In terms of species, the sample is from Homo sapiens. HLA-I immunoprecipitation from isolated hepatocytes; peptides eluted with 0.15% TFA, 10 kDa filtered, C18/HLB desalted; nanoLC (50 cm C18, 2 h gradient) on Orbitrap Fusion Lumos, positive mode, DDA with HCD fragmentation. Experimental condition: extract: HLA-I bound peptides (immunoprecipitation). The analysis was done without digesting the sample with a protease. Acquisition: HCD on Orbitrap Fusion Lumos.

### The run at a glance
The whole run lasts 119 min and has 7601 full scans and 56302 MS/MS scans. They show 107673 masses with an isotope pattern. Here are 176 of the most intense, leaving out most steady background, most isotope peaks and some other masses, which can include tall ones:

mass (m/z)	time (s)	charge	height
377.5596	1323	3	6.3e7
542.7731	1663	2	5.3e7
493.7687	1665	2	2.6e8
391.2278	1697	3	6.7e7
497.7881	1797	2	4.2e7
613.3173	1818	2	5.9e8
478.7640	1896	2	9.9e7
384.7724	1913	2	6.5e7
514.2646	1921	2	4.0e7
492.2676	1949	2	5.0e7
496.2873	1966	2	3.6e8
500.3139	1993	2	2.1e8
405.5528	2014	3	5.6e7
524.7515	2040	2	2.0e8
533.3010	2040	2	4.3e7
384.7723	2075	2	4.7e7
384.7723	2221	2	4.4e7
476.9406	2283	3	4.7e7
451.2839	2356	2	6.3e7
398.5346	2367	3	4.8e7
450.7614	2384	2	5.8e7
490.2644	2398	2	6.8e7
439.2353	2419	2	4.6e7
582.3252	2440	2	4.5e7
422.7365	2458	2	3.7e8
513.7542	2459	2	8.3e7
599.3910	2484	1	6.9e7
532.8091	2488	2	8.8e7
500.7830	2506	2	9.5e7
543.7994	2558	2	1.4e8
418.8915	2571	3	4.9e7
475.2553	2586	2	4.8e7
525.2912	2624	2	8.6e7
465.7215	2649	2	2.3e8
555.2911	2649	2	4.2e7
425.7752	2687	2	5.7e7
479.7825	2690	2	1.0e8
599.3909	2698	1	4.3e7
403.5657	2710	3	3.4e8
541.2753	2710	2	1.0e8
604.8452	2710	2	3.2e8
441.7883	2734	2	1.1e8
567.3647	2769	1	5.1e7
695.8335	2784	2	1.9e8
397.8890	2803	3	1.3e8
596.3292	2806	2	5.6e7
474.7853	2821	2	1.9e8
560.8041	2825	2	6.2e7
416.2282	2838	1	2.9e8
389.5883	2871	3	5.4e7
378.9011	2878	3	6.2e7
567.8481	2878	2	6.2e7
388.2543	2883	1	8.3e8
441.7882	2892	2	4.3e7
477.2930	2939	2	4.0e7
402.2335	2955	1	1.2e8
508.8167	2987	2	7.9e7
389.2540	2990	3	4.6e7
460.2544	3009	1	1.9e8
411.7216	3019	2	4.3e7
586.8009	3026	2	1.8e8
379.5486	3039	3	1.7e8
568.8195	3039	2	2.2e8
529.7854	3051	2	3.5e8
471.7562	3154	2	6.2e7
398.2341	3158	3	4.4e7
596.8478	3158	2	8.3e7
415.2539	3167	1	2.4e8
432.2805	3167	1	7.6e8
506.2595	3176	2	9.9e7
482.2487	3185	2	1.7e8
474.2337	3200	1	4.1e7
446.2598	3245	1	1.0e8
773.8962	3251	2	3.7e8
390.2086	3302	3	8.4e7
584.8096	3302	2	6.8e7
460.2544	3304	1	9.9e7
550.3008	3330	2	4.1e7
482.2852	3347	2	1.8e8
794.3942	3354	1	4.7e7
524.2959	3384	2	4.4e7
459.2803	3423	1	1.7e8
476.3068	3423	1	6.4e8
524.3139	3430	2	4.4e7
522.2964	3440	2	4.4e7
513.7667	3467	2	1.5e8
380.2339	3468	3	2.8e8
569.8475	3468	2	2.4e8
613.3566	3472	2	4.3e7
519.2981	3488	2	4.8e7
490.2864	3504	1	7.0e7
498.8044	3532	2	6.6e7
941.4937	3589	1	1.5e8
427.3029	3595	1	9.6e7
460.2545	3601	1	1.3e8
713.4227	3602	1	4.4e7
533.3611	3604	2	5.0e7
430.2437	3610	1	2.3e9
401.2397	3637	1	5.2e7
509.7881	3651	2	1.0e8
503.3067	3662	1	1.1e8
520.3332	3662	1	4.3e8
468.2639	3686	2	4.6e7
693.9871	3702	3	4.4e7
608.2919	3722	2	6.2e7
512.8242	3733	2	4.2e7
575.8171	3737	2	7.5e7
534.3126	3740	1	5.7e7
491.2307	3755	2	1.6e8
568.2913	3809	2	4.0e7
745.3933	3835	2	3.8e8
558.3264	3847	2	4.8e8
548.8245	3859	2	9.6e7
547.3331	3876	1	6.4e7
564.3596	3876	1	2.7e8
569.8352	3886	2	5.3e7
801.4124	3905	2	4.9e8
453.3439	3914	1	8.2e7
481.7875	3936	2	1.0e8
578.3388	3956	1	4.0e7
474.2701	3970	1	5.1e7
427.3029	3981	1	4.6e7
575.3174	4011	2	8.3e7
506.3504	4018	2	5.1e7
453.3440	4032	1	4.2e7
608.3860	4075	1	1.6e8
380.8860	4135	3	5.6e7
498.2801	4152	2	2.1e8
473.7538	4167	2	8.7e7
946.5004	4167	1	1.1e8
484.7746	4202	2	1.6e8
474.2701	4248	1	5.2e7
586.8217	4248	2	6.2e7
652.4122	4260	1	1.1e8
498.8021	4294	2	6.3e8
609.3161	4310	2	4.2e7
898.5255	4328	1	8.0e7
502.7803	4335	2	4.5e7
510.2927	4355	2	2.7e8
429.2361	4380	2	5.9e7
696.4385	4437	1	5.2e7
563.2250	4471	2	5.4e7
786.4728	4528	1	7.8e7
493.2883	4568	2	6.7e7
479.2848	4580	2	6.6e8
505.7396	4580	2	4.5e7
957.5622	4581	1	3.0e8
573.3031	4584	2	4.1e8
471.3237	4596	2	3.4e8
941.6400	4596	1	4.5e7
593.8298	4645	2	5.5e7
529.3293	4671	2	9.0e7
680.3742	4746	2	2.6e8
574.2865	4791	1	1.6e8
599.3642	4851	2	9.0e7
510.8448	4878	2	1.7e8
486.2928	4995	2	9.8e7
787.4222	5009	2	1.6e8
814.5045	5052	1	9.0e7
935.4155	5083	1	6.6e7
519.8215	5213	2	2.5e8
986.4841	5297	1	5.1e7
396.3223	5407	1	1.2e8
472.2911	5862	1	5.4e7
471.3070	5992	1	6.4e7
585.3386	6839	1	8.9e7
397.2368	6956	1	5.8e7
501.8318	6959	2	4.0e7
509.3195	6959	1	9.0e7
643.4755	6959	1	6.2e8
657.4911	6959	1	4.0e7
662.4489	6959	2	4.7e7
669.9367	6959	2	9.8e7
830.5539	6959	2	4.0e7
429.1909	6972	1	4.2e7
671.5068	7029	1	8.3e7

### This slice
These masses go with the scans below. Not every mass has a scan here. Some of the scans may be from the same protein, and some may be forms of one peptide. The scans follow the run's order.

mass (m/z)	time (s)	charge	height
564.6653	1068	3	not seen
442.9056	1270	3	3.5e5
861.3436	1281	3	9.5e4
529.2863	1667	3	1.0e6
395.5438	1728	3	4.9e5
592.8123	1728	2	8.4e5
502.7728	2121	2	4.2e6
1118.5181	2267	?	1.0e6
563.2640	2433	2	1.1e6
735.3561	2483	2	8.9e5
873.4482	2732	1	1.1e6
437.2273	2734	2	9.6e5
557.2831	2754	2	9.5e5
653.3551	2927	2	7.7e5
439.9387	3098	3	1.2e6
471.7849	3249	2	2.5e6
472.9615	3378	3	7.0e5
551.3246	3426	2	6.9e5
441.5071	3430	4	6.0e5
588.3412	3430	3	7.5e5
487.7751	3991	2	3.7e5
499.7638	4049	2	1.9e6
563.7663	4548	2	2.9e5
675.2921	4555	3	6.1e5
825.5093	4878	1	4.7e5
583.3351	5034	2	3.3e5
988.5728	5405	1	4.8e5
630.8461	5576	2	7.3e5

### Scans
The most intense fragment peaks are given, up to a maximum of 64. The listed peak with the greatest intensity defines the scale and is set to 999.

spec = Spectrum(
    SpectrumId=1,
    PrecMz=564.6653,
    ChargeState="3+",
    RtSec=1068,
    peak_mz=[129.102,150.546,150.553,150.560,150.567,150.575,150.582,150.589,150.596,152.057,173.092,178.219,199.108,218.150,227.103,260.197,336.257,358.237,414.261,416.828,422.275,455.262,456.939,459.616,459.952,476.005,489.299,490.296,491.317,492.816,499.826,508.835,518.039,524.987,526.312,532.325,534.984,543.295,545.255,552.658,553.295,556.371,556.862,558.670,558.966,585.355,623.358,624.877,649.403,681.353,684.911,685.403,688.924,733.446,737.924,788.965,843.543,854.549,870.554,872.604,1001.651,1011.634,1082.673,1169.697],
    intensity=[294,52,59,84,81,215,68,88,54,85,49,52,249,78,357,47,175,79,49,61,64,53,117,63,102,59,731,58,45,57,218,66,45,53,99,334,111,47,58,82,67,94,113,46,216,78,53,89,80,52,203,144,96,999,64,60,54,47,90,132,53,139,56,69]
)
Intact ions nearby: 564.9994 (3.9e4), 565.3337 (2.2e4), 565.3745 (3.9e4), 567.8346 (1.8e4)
Best match: PEPAKSAPAPKKGSKKA
Confidence in the match: very strong, 99%
Source protein: Histone H2B type 2-E (H2BC21, Q16778) (or a close relative)
Identified fragments:
mz,ion
733.45,y15++
489.30,y15+++
227.10,b2+
199.11,a2+
1011.63,y10+
649.40,y13++
218.15,y2+
585.36,y12++
1169.70,y12+
737.92,b15++
422.28,y8++
788.97,y16-H2O++
490.30,y5+
1082.67,y11+
843.54,y8+
455.26,internal PAKSA
681.35,b7+

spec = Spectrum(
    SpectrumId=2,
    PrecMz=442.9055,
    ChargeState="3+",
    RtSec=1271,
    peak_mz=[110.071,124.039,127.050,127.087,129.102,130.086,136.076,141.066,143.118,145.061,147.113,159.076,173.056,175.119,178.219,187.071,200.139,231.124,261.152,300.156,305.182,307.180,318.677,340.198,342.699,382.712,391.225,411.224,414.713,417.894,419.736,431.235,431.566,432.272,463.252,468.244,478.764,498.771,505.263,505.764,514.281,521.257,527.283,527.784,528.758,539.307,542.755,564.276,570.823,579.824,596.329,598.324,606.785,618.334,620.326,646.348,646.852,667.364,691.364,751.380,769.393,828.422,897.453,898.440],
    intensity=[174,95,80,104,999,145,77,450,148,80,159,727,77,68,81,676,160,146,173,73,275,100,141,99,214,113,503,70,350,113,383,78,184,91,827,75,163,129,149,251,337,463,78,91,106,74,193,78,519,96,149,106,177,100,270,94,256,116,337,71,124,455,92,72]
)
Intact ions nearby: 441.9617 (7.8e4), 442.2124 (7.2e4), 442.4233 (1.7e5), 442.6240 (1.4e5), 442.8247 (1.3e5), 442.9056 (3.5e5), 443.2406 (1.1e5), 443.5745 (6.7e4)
Best match: GELAKHAVSEGTK
Confidence in the match: very strong, 99%
Source protein: Histone H2B type 2-E (H2BC21, Q16778) (or a close relative)
Identified fragments:
mz,ion
129.10,y1-H2O+
159.08,a2+
187.07,b2+
570.82,y11++
521.26,y5+
828.42,y8+
414.71,y8++
514.28,y10++
691.36,y7+
305.18,y3+
620.33,y6+
505.76,y10-NH3++
110.07,H immonium
478.76,y9++
200.14,internal AK
147.11,y1+
130.09,y1-NH3+
318.68,b6++
618.33,b6-H2O+
300.16,b3+

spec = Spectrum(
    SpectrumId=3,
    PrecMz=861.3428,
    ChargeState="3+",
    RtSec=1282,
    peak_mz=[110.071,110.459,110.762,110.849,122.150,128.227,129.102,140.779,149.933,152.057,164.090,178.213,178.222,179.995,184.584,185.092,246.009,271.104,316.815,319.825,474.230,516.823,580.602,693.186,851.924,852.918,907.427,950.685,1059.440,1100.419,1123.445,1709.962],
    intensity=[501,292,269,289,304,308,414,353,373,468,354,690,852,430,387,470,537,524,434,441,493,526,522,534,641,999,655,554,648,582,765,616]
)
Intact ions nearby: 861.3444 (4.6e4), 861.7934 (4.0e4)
Best match: none found

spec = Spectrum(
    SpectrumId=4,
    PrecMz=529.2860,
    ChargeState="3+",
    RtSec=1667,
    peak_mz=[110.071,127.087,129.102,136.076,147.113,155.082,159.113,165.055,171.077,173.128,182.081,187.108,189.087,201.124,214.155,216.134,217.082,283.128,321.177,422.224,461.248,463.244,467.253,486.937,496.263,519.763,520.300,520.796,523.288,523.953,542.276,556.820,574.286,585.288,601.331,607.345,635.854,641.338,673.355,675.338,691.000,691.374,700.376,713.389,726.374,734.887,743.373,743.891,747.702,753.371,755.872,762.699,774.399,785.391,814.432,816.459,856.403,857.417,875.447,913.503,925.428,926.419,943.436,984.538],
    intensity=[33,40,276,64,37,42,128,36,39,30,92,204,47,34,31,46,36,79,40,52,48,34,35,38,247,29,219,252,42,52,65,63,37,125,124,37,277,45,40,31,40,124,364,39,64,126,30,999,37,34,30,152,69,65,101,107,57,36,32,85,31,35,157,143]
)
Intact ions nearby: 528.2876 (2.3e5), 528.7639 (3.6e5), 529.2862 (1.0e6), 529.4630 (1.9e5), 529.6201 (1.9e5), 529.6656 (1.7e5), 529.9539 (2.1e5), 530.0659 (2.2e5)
Best match: VSEGTKAVTKYTSSK
Confidence in the match: very strong, 99%
Source protein: Histone H2B type 2-E (H2BC21, Q16778) (or a close relative)
Identified fragments:
mz,ion
743.89,y14++
700.38,y13++
635.85,y12++
129.10,y1-H2O+
496.26,y14+++
187.11,b2+
984.54,y9+
159.11,a2+
734.89,y14-H2O++
585.29,y5+
691.37,y13-H2O++
814.43,y7+
913.50,y8+
136.08,Y immonium
556.82,y10++
422.22,y4+
189.09,internal TS
216.13,y2-H2O+
523.29,precursor-H2O+++
321.18,y3+
673.36,b7+
171.08,internal TS-H2O
713.39,y6+
607.35,y11++
147.11,y1+
217.08,internal SE
467.25,y13+++
201.12,internal VT
173.13,internal VT-CO

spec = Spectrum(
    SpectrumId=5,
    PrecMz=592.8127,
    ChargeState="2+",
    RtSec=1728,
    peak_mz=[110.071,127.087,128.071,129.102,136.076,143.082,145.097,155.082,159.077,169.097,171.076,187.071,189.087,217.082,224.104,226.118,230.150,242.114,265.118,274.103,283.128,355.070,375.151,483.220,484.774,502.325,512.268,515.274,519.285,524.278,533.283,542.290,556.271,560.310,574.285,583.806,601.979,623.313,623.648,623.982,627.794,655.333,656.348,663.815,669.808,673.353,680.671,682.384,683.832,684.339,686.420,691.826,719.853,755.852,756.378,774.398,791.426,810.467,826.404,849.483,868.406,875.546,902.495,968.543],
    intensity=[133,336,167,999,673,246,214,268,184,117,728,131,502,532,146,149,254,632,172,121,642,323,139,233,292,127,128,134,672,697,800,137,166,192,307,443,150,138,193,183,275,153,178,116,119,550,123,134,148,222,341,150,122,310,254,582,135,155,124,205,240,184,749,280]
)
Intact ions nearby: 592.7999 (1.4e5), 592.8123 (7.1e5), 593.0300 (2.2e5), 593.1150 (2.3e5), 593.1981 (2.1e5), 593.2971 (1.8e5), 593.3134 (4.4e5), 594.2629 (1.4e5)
Best match: SEGTKAVTKYT
Confidence in the match: very strong, 99%
Source protein: Histone H2B type 2-E (H2BC21, Q16778) (or a close relative)
Identified fragments:
mz,ion
533.28,b10++
902.50,b9+
524.28,b10-H2O++
136.08,Y immonium
283.13,y2+
774.40,b8+
673.35,b7+
217.08,b2+
189.09,a2+
583.81,precursor-H2O++
574.29,b6+
484.77,y9++
968.54,y9+
230.15,internal TK
159.08,internal GT
265.12,y2-H2O+
556.27,b6-H2O+
810.47,y7+
375.15,b4+
682.38,y6+
187.07,internal EG
512.27,y4+
274.10,b3+

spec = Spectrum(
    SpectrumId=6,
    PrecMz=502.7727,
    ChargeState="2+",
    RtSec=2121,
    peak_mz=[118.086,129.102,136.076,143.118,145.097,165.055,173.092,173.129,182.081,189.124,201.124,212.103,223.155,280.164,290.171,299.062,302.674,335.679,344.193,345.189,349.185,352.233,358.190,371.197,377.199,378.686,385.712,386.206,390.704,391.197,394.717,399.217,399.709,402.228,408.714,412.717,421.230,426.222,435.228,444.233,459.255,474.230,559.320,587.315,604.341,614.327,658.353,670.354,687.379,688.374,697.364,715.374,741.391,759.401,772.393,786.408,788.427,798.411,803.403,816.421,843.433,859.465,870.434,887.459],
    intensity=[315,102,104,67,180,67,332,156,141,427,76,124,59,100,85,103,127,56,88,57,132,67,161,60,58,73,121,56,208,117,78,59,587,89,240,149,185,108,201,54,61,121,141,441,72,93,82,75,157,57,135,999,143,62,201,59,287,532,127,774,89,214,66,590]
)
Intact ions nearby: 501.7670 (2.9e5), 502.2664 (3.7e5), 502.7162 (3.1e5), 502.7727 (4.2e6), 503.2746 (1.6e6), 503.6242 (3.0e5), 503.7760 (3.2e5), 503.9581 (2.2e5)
Best match: TSREIQTAV
Confidence in the match: very strong, 99%
Source protein: Histone H2B type 2-E (H2BC21, Q16778) (or a close relative)
Identified fragments:
mz,ion
715.37,b6+
816.42,b7+
887.46,b8+
399.71,b7-H2O++
798.41,b7-H2O+
587.32,b5+
189.12,y2+
173.09,internal TA
118.09,y1+
788.43,a7+
408.71,b7++
859.47,a8+
435.23,b8-H2O++
145.10,internal TA-CO
358.19,b6++
687.38,a6+
559.32,a5+
697.36,b6-H2O+
349.19,b6-H2O++
474.23,b4+
290.17,y3+
870.43,b8-NH3+
345.19,b3+
444.23,b8++

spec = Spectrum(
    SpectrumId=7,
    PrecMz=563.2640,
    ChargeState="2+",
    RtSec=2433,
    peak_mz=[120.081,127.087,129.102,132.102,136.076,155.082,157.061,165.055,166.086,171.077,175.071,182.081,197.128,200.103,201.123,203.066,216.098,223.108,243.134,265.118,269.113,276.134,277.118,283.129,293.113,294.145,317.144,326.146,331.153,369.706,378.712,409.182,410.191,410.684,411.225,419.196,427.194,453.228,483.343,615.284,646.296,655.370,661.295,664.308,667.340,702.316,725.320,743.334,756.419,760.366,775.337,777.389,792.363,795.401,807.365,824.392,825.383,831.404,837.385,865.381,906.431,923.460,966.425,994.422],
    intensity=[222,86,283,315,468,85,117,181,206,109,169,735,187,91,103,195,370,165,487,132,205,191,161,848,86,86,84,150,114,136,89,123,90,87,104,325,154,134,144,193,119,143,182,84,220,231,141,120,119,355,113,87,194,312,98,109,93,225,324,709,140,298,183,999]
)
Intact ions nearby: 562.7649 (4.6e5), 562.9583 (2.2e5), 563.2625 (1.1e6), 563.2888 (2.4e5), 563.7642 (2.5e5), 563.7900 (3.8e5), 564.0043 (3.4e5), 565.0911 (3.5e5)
Best match: SDQQRSYEI
Confidence in the match: very strong, 99%
Source protein: CDK5 regulatory subunit-associated protein 2 (CDK5RAP2, Q96SN8)
Identified fragments:
mz,ion
994.42,b8+
865.38,b7+
243.13,y2-H2O+
136.08,Y immonium
837.39,a7+
132.10,y1+
795.40,y6+
923.46,y7+
702.32,b6+
667.34,y5+
203.07,b2+
615.28,b5+
966.43,a8+
175.07,a2+
906.43,y7-NH3+
453.23,y7-H2O++
777.39,y6-H2O+

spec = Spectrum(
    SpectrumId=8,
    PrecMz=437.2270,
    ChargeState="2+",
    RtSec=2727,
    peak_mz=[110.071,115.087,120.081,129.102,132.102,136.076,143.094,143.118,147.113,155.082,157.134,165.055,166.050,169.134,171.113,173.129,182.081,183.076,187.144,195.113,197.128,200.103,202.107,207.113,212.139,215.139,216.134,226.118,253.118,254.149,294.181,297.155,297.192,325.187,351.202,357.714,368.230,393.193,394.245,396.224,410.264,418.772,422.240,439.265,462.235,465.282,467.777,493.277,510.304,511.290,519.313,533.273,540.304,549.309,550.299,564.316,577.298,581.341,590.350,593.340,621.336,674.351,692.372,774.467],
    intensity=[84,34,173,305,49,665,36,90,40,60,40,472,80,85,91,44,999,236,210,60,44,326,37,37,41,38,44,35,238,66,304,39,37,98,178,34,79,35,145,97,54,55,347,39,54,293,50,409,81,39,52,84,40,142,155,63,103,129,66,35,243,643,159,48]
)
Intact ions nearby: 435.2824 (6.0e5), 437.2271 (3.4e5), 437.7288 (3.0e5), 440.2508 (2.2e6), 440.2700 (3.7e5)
Best match: AQPPVGAAY
Confidence in the match: very strong, 99%
Source protein: CDK5 regulatory subunit-associated protein 2 (CDK5RAP2, Q96SN8)
Identified fragments:
mz,ion
182.08,y1+
136.08,Y immonium
674.35,y7+
493.28,b5+
422.24,internal QPPV
200.10,b2+
294.18,internal PPV
465.28,a5+
621.34,b7+
253.12,y2+
183.08,b2-NH3+
351.20,internal PPVG
692.37,b8+
550.30,b6+
577.30,y6+
325.19,internal PVGA
396.22,internal PVGAA
169.13,internal PV-CO
533.27,b6-NH3+
254.15,internal PVG
195.11,internal PP
197.13,internal PV
297.16,b3+
593.34,a7+
226.12,internal QP

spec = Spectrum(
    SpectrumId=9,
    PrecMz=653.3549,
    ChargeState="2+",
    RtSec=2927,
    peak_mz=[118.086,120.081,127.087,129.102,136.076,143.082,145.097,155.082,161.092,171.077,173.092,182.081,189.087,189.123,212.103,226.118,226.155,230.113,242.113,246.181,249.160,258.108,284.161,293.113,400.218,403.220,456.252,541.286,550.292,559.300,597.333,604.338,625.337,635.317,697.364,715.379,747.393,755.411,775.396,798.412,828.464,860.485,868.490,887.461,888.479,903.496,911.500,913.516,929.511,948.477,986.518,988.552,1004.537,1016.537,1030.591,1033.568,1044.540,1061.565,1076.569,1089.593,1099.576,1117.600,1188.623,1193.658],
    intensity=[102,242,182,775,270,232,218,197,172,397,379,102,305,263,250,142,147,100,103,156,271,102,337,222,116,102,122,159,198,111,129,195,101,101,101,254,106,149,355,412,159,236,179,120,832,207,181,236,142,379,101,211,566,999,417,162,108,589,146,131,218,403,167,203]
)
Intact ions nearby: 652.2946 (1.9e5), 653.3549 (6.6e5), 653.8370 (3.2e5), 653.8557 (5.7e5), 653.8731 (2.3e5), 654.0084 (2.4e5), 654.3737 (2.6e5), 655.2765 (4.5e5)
Compared with scan 6, the neutral mass is about 301.16 Da heavier. Shared peaks include scan 6's y1+ and y2+. Moved by the same mass, divided by the ion's charge: scan 6's b4+ to 775.40 (b7+ here), b5+ to 888.48 (b8+ here), b6+ to 1016.54 (b9+ here), b7++ to 559.30 (b10++ here), b8+ to 1188.62 (b11+ here).
Best match: STITSREIQTAV
Confidence in the match: very strong, 99%
Source protein: Histone H2B type 2-E (H2BC21, Q16778) (or a close relative)
Identified fragments:
mz,ion
1016.54,b9+
888.48,b8+
1004.54,y9+
171.08,b2-H2O+
775.40,b7+
284.16,b3-H2O+
189.09,b2+
189.12,y2+
860.49,a8+
1099.58,b10-H2O+
903.50,y8+
550.29,b10-H2O++
161.09,a2+
1188.62,b11+
400.22,y4-H2O+
559.30,b10++
118.09,y1+
403.22,b4+

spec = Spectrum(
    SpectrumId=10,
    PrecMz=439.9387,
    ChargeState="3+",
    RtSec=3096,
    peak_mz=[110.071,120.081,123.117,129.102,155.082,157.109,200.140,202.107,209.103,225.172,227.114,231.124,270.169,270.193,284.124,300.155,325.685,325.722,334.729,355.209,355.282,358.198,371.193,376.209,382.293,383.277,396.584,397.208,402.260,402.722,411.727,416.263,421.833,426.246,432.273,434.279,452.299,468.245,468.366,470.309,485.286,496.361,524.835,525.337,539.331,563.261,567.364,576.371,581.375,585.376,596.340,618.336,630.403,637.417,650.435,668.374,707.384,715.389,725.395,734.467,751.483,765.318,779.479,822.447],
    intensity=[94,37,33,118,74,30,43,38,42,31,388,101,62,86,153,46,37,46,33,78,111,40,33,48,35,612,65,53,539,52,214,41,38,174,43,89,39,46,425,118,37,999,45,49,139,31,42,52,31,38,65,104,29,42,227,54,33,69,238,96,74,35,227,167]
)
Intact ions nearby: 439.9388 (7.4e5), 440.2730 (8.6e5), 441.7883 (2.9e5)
Best match: RLLLPGELAKHA
Confidence in the match: very strong, 99%
Source protein: Histone H2B type 2-E (H2BC21, Q16778) (or a close relative)
Identified fragments:
mz,ion
496.36,b4+
383.28,b3+
468.37,a4+
227.11,y2+
725.40,y7+
779.48,b7+
650.44,b6+
411.73,y8++
426.25,y4+
822.45,y8+
284.12,internal PGE
539.33,y5+
355.28,a3+
110.07,H immonium
270.19,b2+
355.21,y3+
155.08,internal PG
751.48,a7+
596.34,internal PGELAK
270.17,y5++
668.37,y6+
397.21,internal LPGE
402.72,y8-H2O++
468.25,internal PGELA
300.16,internal GEL
325.72,b6++
200.14,internal AK
209.10,y2-H2O+
325.69,y6-H2O++
371.19,internal GELA
707.38,y7-H2O+

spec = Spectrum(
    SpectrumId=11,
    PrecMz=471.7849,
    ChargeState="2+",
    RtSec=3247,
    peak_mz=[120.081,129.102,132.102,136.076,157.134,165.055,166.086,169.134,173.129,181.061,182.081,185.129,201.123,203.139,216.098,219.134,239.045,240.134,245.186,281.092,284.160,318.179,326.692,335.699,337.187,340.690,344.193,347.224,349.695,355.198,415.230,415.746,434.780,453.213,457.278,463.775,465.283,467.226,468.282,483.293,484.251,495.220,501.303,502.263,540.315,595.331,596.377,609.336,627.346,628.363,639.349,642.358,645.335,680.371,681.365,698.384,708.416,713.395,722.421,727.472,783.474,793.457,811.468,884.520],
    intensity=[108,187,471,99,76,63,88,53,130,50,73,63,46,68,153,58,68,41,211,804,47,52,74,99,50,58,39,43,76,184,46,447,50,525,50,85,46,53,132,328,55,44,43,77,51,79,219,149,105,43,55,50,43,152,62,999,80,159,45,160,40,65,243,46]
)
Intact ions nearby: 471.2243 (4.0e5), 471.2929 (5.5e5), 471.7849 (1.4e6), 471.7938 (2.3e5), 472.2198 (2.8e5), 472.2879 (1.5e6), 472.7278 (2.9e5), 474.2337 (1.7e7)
Best match: SQKPVSALL
Confidence in the match: very strong, 99%
Source protein: Glycerol-3-phosphate acyltransferase 1, mitochondrial (GPAM, Q9HCL2)
Identified fragments:
mz,ion
698.38,b7+
132.10,y1+
811.47,b8+
245.19,y2+
355.20,internal PVSA
727.47,y7+
216.10,b2+
680.37,b7-H2O+
609.34,b6-H2O+
468.28,internal PVSAL
627.35,b6+
349.70,b7++
793.46,b8-H2O+
340.69,b7-H2O++
540.32,b5+
284.16,internal PVS
783.47,a8+
344.19,b3+

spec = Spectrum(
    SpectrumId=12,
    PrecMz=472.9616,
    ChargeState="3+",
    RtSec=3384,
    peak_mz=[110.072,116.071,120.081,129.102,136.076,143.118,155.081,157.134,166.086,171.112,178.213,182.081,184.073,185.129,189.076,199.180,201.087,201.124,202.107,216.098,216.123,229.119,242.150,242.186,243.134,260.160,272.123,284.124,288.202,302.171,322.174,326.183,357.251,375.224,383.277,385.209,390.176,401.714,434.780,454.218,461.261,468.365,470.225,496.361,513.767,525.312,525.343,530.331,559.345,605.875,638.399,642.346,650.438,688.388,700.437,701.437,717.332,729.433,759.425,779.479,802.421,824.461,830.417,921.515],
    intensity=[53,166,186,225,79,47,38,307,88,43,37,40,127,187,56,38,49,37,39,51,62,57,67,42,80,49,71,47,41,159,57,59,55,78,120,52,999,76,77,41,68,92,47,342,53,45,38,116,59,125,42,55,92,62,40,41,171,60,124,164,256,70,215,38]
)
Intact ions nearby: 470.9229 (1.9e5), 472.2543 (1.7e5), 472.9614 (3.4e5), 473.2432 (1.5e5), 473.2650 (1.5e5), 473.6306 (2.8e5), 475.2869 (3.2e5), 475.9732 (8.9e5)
Relative to scan 10, this peptide measures about 99.07 Da heavier. Recurring here: that scan's b3+, b4+, b6+ and b7+. Shifted by that mass: that scan's y2+ to 326.18 (y3+ here), y4+ to 525.31 (y5+ here), y5+ to 638.40 (y6+ here), y7+ to 824.46 (y8+ here), y8+ to 921.52 (y9+ here).
Best match: RLLLPGELAKHAV
Confidence in the match: very strong, 99%
Source protein: Histone H2B type 2-E (H2BC21, Q16778) (or a close relative)
Identified fragments:
mz,ion
496.36,b4+
779.48,b7+
605.88,b11-H2O++
383.28,b3+
468.37,a4+
650.44,b6+
824.46,y8+
461.26,y9++
326.18,y3+
110.07,H immonium
284.12,internal PGE
525.31,y5+
171.11,y2-H2O+
638.40,y6+
288.20,b5-H2O++
921.52,y9+

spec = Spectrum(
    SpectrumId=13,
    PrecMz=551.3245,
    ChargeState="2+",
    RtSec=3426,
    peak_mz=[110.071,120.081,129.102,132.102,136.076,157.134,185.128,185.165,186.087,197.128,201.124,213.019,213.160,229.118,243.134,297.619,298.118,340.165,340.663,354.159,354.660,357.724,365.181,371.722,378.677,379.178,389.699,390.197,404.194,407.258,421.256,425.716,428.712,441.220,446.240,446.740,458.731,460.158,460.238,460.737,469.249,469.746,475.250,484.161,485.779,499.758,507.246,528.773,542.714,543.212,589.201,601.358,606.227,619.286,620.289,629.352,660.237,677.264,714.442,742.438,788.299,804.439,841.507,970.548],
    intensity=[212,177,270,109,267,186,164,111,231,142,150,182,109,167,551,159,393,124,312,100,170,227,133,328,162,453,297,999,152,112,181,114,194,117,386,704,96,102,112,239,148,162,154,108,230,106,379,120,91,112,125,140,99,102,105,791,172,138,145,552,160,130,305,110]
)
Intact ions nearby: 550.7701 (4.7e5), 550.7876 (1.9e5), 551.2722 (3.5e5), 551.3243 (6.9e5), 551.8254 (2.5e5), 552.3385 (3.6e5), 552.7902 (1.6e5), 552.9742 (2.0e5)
Best match: ALLHGHIVEL
Confidence in the match: very strong, 99%
Source protein: Glycerol-3-phosphate acyltransferase 1, mitochondrial (GPAM, Q9HCL2)
Identified fragments:
mz,ion
629.35,b6+
742.44,b7+
243.13,y2-H2O+
371.72,b7++
841.51,b8+
485.78,b9++
110.07,H immonium
157.13,a2+
421.26,b8++
185.13,b2+
714.44,a7+
601.36,a6+
804.44,y7+
970.55,b9+
132.10,y1+

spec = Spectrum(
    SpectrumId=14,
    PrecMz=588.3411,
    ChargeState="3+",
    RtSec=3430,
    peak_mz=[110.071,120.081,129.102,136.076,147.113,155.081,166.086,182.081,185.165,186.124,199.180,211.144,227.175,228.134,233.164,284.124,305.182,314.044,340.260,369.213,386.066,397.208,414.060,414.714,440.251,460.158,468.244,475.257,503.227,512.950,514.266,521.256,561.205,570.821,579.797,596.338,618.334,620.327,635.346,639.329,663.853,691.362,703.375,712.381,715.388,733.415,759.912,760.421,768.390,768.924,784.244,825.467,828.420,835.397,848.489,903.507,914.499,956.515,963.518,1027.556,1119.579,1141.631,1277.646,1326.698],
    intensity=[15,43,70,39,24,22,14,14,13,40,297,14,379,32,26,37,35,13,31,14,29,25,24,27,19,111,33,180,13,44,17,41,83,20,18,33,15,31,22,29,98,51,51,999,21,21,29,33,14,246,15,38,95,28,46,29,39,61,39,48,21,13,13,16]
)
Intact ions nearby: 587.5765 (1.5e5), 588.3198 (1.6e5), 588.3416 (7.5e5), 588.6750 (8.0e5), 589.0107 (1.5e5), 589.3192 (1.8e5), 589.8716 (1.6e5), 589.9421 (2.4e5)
Relative to scan 2, this peptide measures about 436.31 Da heavier. Shared peaks include scan 2's y1+, y3+, y5+, y6+, y7+, y8+, y8++ and y11++.
Best match: LLLPGELAKHAVSEGTK
Confidence in the match: very strong, 99%
Source protein: Histone H2B type 2-E (H2BC21, Q16778) (or a close relative)
Identified fragments:
mz,ion
712.38,y14++
227.18,b2+
199.18,a2+
768.92,y15++
475.26,y14+++
663.85,y13++
828.42,y8+
129.10,y1-H2O+
956.52,y9+
703.38,y14-H2O++
691.36,y7+
1027.56,y10+
512.95,y15+++
521.26,y5+
825.47,y16++
284.12,internal PGE
305.18,y3+
468.24,internal PGELA
596.34,internal PGELAK
620.33,y6+
340.26,b3+
759.91,y15-H2O++
414.71,y8++
397.21,internal LPGE
147.11,y1+
635.35,y12++
155.08,internal PG
570.82,y11++
1326.70,y13+
110.07,H immonium
211.14,internal LP

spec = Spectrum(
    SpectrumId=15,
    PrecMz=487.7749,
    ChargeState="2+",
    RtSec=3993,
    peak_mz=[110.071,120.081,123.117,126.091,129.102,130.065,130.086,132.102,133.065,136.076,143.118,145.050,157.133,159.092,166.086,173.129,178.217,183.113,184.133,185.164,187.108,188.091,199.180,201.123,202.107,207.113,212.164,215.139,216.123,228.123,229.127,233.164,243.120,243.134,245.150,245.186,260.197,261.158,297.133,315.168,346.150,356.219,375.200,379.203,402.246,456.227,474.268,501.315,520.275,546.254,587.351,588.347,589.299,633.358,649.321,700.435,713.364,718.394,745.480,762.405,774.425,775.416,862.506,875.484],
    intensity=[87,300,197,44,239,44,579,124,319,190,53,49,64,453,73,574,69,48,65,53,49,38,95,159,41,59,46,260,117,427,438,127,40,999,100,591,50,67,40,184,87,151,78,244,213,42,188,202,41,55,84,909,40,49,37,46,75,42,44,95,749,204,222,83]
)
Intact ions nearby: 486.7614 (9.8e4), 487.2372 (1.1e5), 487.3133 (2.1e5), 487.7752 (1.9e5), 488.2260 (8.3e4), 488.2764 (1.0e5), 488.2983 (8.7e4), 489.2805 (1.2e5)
Best match: SLWSVARGV
Confidence in the match: strong, 95%
Source protein: Glycerol-3-phosphate acyltransferase 1, mitochondrial (GPAM, Q9HCL2)
Identified fragments:
mz,ion
588.35,y6+
774.43,y7+
173.13,a2+
159.09,W immonium
379.20,y7-NH3++
402.25,y4+
501.32,y5+
201.12,b2+
183.11,b2-H2O+
456.23,b4-H2O+

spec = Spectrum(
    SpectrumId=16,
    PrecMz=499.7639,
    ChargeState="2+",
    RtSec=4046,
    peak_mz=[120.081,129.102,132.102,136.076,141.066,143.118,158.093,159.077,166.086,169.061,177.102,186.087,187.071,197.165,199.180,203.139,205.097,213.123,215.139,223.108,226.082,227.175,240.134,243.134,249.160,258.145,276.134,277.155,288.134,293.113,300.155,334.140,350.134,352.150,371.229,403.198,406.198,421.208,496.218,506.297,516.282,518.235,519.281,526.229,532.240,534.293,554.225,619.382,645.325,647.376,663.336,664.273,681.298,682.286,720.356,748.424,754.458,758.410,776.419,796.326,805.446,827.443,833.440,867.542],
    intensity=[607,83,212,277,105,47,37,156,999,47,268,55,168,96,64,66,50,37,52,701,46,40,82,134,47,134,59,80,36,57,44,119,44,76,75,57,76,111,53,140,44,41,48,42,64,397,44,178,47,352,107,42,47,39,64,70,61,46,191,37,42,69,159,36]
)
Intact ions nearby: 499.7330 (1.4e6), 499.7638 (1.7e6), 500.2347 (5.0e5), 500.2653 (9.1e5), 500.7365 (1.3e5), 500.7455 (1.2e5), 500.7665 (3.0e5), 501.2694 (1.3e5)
Best match: KEYIIEGF
Confidence in the match: very strong, 99%
Source protein: Prostaglandin reductase 1 (PTGR1, Q14914)
Identified fragments:
mz,ion
166.09,y1+
223.11,y2+
120.08,F immonium
534.29,b4+
647.38,b5+
136.08,Y immonium
776.42,b6+
619.38,a5+
833.44,b7+
506.30,a4+
243.13,internal IE
258.15,b2+
334.14,y3-H2O+
421.21,b3+
240.13,b2-H2O+
277.16,internal YI
406.20,internal EYI
352.15,y3+
748.42,a6+
199.18,internal II-CO
293.11,internal EY
403.20,b3-H2O+
215.14,internal IE-CO
205.10,y2-H2O+
519.28,internal EYII
249.16,internal YI-CO
758.41,b6-H2O+
516.28,b4-H2O+
300.16,internal IEG
805.45,a7+
227.18,internal II
Looks chimeric with: GEYGFQNAL [z=2] - y1+ 132.10, b2+ 187.07, y2+ 203.14, b3+ 350.13, b5+ 554.23, b6+ 682.29, b7+ 796.33

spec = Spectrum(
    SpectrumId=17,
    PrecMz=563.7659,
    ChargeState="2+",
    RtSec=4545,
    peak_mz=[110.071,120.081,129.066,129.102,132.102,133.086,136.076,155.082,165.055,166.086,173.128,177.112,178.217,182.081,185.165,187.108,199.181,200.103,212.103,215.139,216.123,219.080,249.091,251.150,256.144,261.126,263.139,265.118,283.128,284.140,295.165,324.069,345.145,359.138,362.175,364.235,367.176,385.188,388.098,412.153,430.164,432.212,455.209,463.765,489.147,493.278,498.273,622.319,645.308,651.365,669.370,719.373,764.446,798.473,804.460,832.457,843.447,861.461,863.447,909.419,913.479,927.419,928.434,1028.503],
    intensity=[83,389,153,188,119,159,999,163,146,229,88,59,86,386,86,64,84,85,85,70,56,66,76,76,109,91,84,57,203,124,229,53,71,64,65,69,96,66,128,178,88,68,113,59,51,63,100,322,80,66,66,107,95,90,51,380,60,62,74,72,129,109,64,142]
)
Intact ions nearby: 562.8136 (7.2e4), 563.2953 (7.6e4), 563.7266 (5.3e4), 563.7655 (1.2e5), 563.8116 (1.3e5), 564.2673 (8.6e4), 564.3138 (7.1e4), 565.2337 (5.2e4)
Best match: AGAPWTLM[+15.9949]TY
Confidence in the match: very strong, 99%
Source protein: Uroporphyrinogen decarboxylase (UROD, P06132)
Identified fragments:
mz,ion
136.08,Y immonium
182.08,y1+
283.13,y2+
412.15,y3-H2O+
129.07,b2+
927.42,y7+
498.27,internal PWTL
367.18,internal PWT-H2O
430.16,y3+
200.10,b3+
645.31,internal PWTLM[+15.9949]
909.42,y7-H2O+
385.19,internal PWT
362.18,internal TLM[+15.9949]
265.12,y2-H2O+
Looks chimeric with: HLLEEPIYL [z=2] - y1+ 132.10, b2+ 251.15, y2+ 295.17, b3+ 364.24, b4+ 493.28, b5+ 622.32, b6+ 719.37, b7+ 832.46

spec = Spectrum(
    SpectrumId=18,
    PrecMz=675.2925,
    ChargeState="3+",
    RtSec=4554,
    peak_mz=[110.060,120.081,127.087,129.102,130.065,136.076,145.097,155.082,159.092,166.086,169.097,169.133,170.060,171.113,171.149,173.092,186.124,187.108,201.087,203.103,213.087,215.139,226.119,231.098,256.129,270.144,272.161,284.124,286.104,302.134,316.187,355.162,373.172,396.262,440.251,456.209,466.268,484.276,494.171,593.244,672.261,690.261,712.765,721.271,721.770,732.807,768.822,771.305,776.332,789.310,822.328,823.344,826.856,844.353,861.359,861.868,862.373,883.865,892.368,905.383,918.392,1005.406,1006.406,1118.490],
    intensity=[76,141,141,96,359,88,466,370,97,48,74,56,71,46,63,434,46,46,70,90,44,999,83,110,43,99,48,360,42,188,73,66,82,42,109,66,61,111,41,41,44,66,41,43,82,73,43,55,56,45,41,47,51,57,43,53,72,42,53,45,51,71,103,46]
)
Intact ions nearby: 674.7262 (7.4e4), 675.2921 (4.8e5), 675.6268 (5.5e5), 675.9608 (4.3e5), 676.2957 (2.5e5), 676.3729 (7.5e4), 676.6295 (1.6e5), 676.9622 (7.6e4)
Best match: not identified

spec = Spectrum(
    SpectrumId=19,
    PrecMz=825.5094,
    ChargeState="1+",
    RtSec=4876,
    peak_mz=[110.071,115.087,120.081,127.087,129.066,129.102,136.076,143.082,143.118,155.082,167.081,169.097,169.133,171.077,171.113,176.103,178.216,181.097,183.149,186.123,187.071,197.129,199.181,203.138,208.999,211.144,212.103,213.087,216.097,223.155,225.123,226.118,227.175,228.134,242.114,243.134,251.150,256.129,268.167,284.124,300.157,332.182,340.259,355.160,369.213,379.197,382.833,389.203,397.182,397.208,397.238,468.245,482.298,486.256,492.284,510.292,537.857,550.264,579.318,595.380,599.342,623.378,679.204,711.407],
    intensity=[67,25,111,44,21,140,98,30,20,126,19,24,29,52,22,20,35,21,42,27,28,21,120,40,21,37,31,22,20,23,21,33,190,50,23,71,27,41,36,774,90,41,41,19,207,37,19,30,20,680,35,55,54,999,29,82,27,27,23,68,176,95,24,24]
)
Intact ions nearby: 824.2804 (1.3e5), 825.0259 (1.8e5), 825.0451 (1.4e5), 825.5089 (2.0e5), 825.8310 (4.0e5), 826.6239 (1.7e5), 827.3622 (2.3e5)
Compared with scan 14, this peptide measures about 937.50 Da lighter. The peaks in common include scan 14's b2+ and b3+. Shifted by that mass: scan 14's y13+ to 389.20 (y4+ here).
Best match: LLLPGELA
Confidence in the match: strong, 90%
Source protein: Histone H2B type 2-E (H2BC21, Q16778) (or a close relative)
Identified fragments:
mz,ion
486.26,y5+
284.12,internal PGE
397.21,internal LPGE
227.18,b2+
599.34,y6+
199.18,a2+
623.38,b6+
300.16,internal GEL
595.38,a6+
468.25,y5-H2O+
332.18,y3+
340.26,b3+
203.14,y2+
268.17,internal LPG
389.20,y4+

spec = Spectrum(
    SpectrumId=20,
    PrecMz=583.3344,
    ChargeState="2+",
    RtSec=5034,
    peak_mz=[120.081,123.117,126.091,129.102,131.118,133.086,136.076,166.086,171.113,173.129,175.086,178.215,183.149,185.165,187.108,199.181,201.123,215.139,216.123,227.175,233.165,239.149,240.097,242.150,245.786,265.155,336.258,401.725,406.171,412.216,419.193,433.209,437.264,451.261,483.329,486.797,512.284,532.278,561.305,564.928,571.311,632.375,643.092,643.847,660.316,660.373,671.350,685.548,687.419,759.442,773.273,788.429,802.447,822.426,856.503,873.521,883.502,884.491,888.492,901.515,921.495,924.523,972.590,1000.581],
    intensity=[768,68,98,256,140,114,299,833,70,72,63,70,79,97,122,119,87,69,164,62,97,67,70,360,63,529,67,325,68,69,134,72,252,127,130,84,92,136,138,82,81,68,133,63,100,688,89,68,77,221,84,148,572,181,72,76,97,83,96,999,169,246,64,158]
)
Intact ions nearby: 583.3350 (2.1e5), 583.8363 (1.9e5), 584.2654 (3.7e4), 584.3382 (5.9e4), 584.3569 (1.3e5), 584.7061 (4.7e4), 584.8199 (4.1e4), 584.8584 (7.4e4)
Best match: LQKLGFDVVF
Confidence in the match: very strong, 99%
Source protein: Prostaglandin reductase 1 (PTGR1, Q14914)
Identified fragments:
mz,ion
901.52,b8+
166.09,y1+
120.08,F immonium
802.45,b7+
265.16,y2+
242.15,b2+
401.73,b7++
924.52,y8+
1000.58,b9+
419.19,internal GFDV
483.33,b4+
451.26,b8++
883.50,b8-H2O+
884.49,b8-NH3+
687.42,b6+
873.52,a8+
433.21,internal LGFD
171.11,internal LG
972.59,a9+

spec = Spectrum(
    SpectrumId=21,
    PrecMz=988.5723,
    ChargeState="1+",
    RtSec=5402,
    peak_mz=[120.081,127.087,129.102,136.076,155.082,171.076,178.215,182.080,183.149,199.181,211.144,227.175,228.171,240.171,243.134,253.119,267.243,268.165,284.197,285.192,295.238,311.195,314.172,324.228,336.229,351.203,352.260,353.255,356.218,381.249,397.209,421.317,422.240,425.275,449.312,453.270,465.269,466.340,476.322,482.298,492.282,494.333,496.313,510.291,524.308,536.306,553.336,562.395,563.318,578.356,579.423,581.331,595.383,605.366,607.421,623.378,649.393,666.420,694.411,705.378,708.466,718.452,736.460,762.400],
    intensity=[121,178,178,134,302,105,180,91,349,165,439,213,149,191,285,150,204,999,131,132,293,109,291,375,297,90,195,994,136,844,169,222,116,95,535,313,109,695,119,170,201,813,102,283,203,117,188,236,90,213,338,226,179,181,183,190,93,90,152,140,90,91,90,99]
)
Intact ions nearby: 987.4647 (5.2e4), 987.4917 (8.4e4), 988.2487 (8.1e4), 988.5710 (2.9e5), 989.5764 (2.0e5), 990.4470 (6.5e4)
Best match: LLGPLLEAY
Confidence in the match: strong, 95%
Source protein: Glycerol-3-phosphate acyltransferase 1, mitochondrial (GPAM, Q9HCL2)
Identified fragments:
mz,ion
268.17,internal LGP
353.26,a4+
381.25,b4+
494.33,b5+
466.34,a5+
324.23,internal PLL
579.42,a6+
453.27,internal PLLE
314.17,internal LEA
227.18,b2+
524.31,internal PLLEA
607.42,b6+
199.18,a2+
253.12,y2+
705.38,y6+
356.22,internal LLE
136.08,Y immonium
284.20,b3+
476.32,b5-H2O+
762.40,y7+
718.45,b7-H2O+
182.08,y1+
736.46,b7+
708.47,a7+

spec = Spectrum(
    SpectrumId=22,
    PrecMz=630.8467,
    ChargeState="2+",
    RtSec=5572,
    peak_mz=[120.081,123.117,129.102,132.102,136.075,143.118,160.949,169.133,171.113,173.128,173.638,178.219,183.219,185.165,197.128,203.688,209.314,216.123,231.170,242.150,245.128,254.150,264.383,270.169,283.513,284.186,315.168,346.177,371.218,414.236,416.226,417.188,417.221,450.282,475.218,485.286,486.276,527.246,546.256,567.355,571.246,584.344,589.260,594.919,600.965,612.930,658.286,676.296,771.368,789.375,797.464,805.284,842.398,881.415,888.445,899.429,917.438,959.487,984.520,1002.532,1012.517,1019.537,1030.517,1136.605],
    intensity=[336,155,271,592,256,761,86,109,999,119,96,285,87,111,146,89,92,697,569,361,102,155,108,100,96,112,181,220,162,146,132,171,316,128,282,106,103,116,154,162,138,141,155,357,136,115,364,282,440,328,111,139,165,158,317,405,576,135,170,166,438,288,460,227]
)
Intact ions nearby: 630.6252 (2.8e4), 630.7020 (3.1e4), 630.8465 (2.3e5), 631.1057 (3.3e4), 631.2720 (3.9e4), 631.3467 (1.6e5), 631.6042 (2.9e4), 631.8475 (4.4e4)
Best match: GLAPFTEGGSLVL
Confidence in the match: very strong, 99%
Source protein: Apolipoprotein L1 (APOL1, O14791)
Identified fragments:
mz,ion
171.11,b2+
143.12,a2+
132.10,y1+
917.44,b10+
231.17,y2+
1030.52,b11+
1012.52,b11-H2O+
899.43,b10-H2O+
242.15,b3+
120.08,F immonium
1019.54,y10+
475.22,internal PFTE
346.18,internal PFT
315.17,internal GGSL
1002.53,a11+
589.26,internal PFTEGG
486.28,b5+

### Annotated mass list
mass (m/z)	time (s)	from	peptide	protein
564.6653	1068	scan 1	PEPAKSAPAPKKGSKKA	H2BC21 (or a close relative)
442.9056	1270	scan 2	GELAKHAVSEGTK	H2BC21 (or a close relative)
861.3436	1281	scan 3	no label	-
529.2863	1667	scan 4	VSEGTKAVTKYTSSK	H2BC21 (or a close relative)
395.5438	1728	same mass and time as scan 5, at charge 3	SEGTKAVTKYT	H2BC21 (or a close relative)
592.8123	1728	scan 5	SEGTKAVTKYT	H2BC21 (or a close relative)
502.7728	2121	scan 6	TSREIQTAV	H2BC21 (or a close relative)
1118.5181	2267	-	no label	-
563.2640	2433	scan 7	SDQQRSYEI	CDK5RAP2
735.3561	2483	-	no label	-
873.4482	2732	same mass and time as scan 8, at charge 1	AQPPVGAAY	CDK5RAP2
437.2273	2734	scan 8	AQPPVGAAY	CDK5RAP2
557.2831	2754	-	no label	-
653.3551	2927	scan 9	STITSREIQTAV	H2BC21 (or a close relative)
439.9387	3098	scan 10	RLLLPGELAKHA	H2BC21 (or a close relative)
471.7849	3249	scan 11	SQKPVSALL	GPAM
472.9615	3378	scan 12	RLLLPGELAKHAV	H2BC21 (or a close relative)
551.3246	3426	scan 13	ALLHGHIVEL	GPAM
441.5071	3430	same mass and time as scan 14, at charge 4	LLLPGELAKHAVSEGTK	H2BC21 (or a close relative)
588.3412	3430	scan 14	LLLPGELAKHAVSEGTK	H2BC21 (or a close relative)
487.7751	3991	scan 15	SLWSVARGV	GPAM
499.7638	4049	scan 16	KEYIIEGF	PTGR1
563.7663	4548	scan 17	AGAPWTLM[+15.9949]TY	UROD
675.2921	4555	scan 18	no label	-
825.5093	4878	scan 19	LLLPGELA	H2BC21 (or a close relative)
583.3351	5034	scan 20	LQKLGFDVVF	PTGR1
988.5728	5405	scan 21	LLGPLLEAY	GPAM
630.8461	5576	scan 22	GLAPFTEGGSLVL	APOL1

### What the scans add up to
- Scans 1, 2, 4, 5, 6, 9, 10, 12, 14 and 19: 10 peptides of Histone H2B type 2-E (H2BC21, Q16778). These scans cover residues 2-18 and 88-126 of its 126 residues. Each could also come from a close relative.
- Scans 7 and 8: 2 peptides of CDK5 regulatory subunit-associated protein 2 (CDK5RAP2, Q96SN8). These scans cover residues 1009-1017 and 1041-1049 of its 1893 residues.
- Scans 11, 13, 15 and 21: 4 peptides of Glycerol-3-phosphate acyltransferase 1, mitochondrial (GPAM, Q9HCL2). These scans cover residues 294-303, 377-385, 414-422 and 724-732 of its 828 residues.
- Scans 16 and 20: 2 peptides of Prostaglandin reductase 1 (PTGR1, Q14914). These scans cover residues 182-191 and 299-306 of its 329 residues.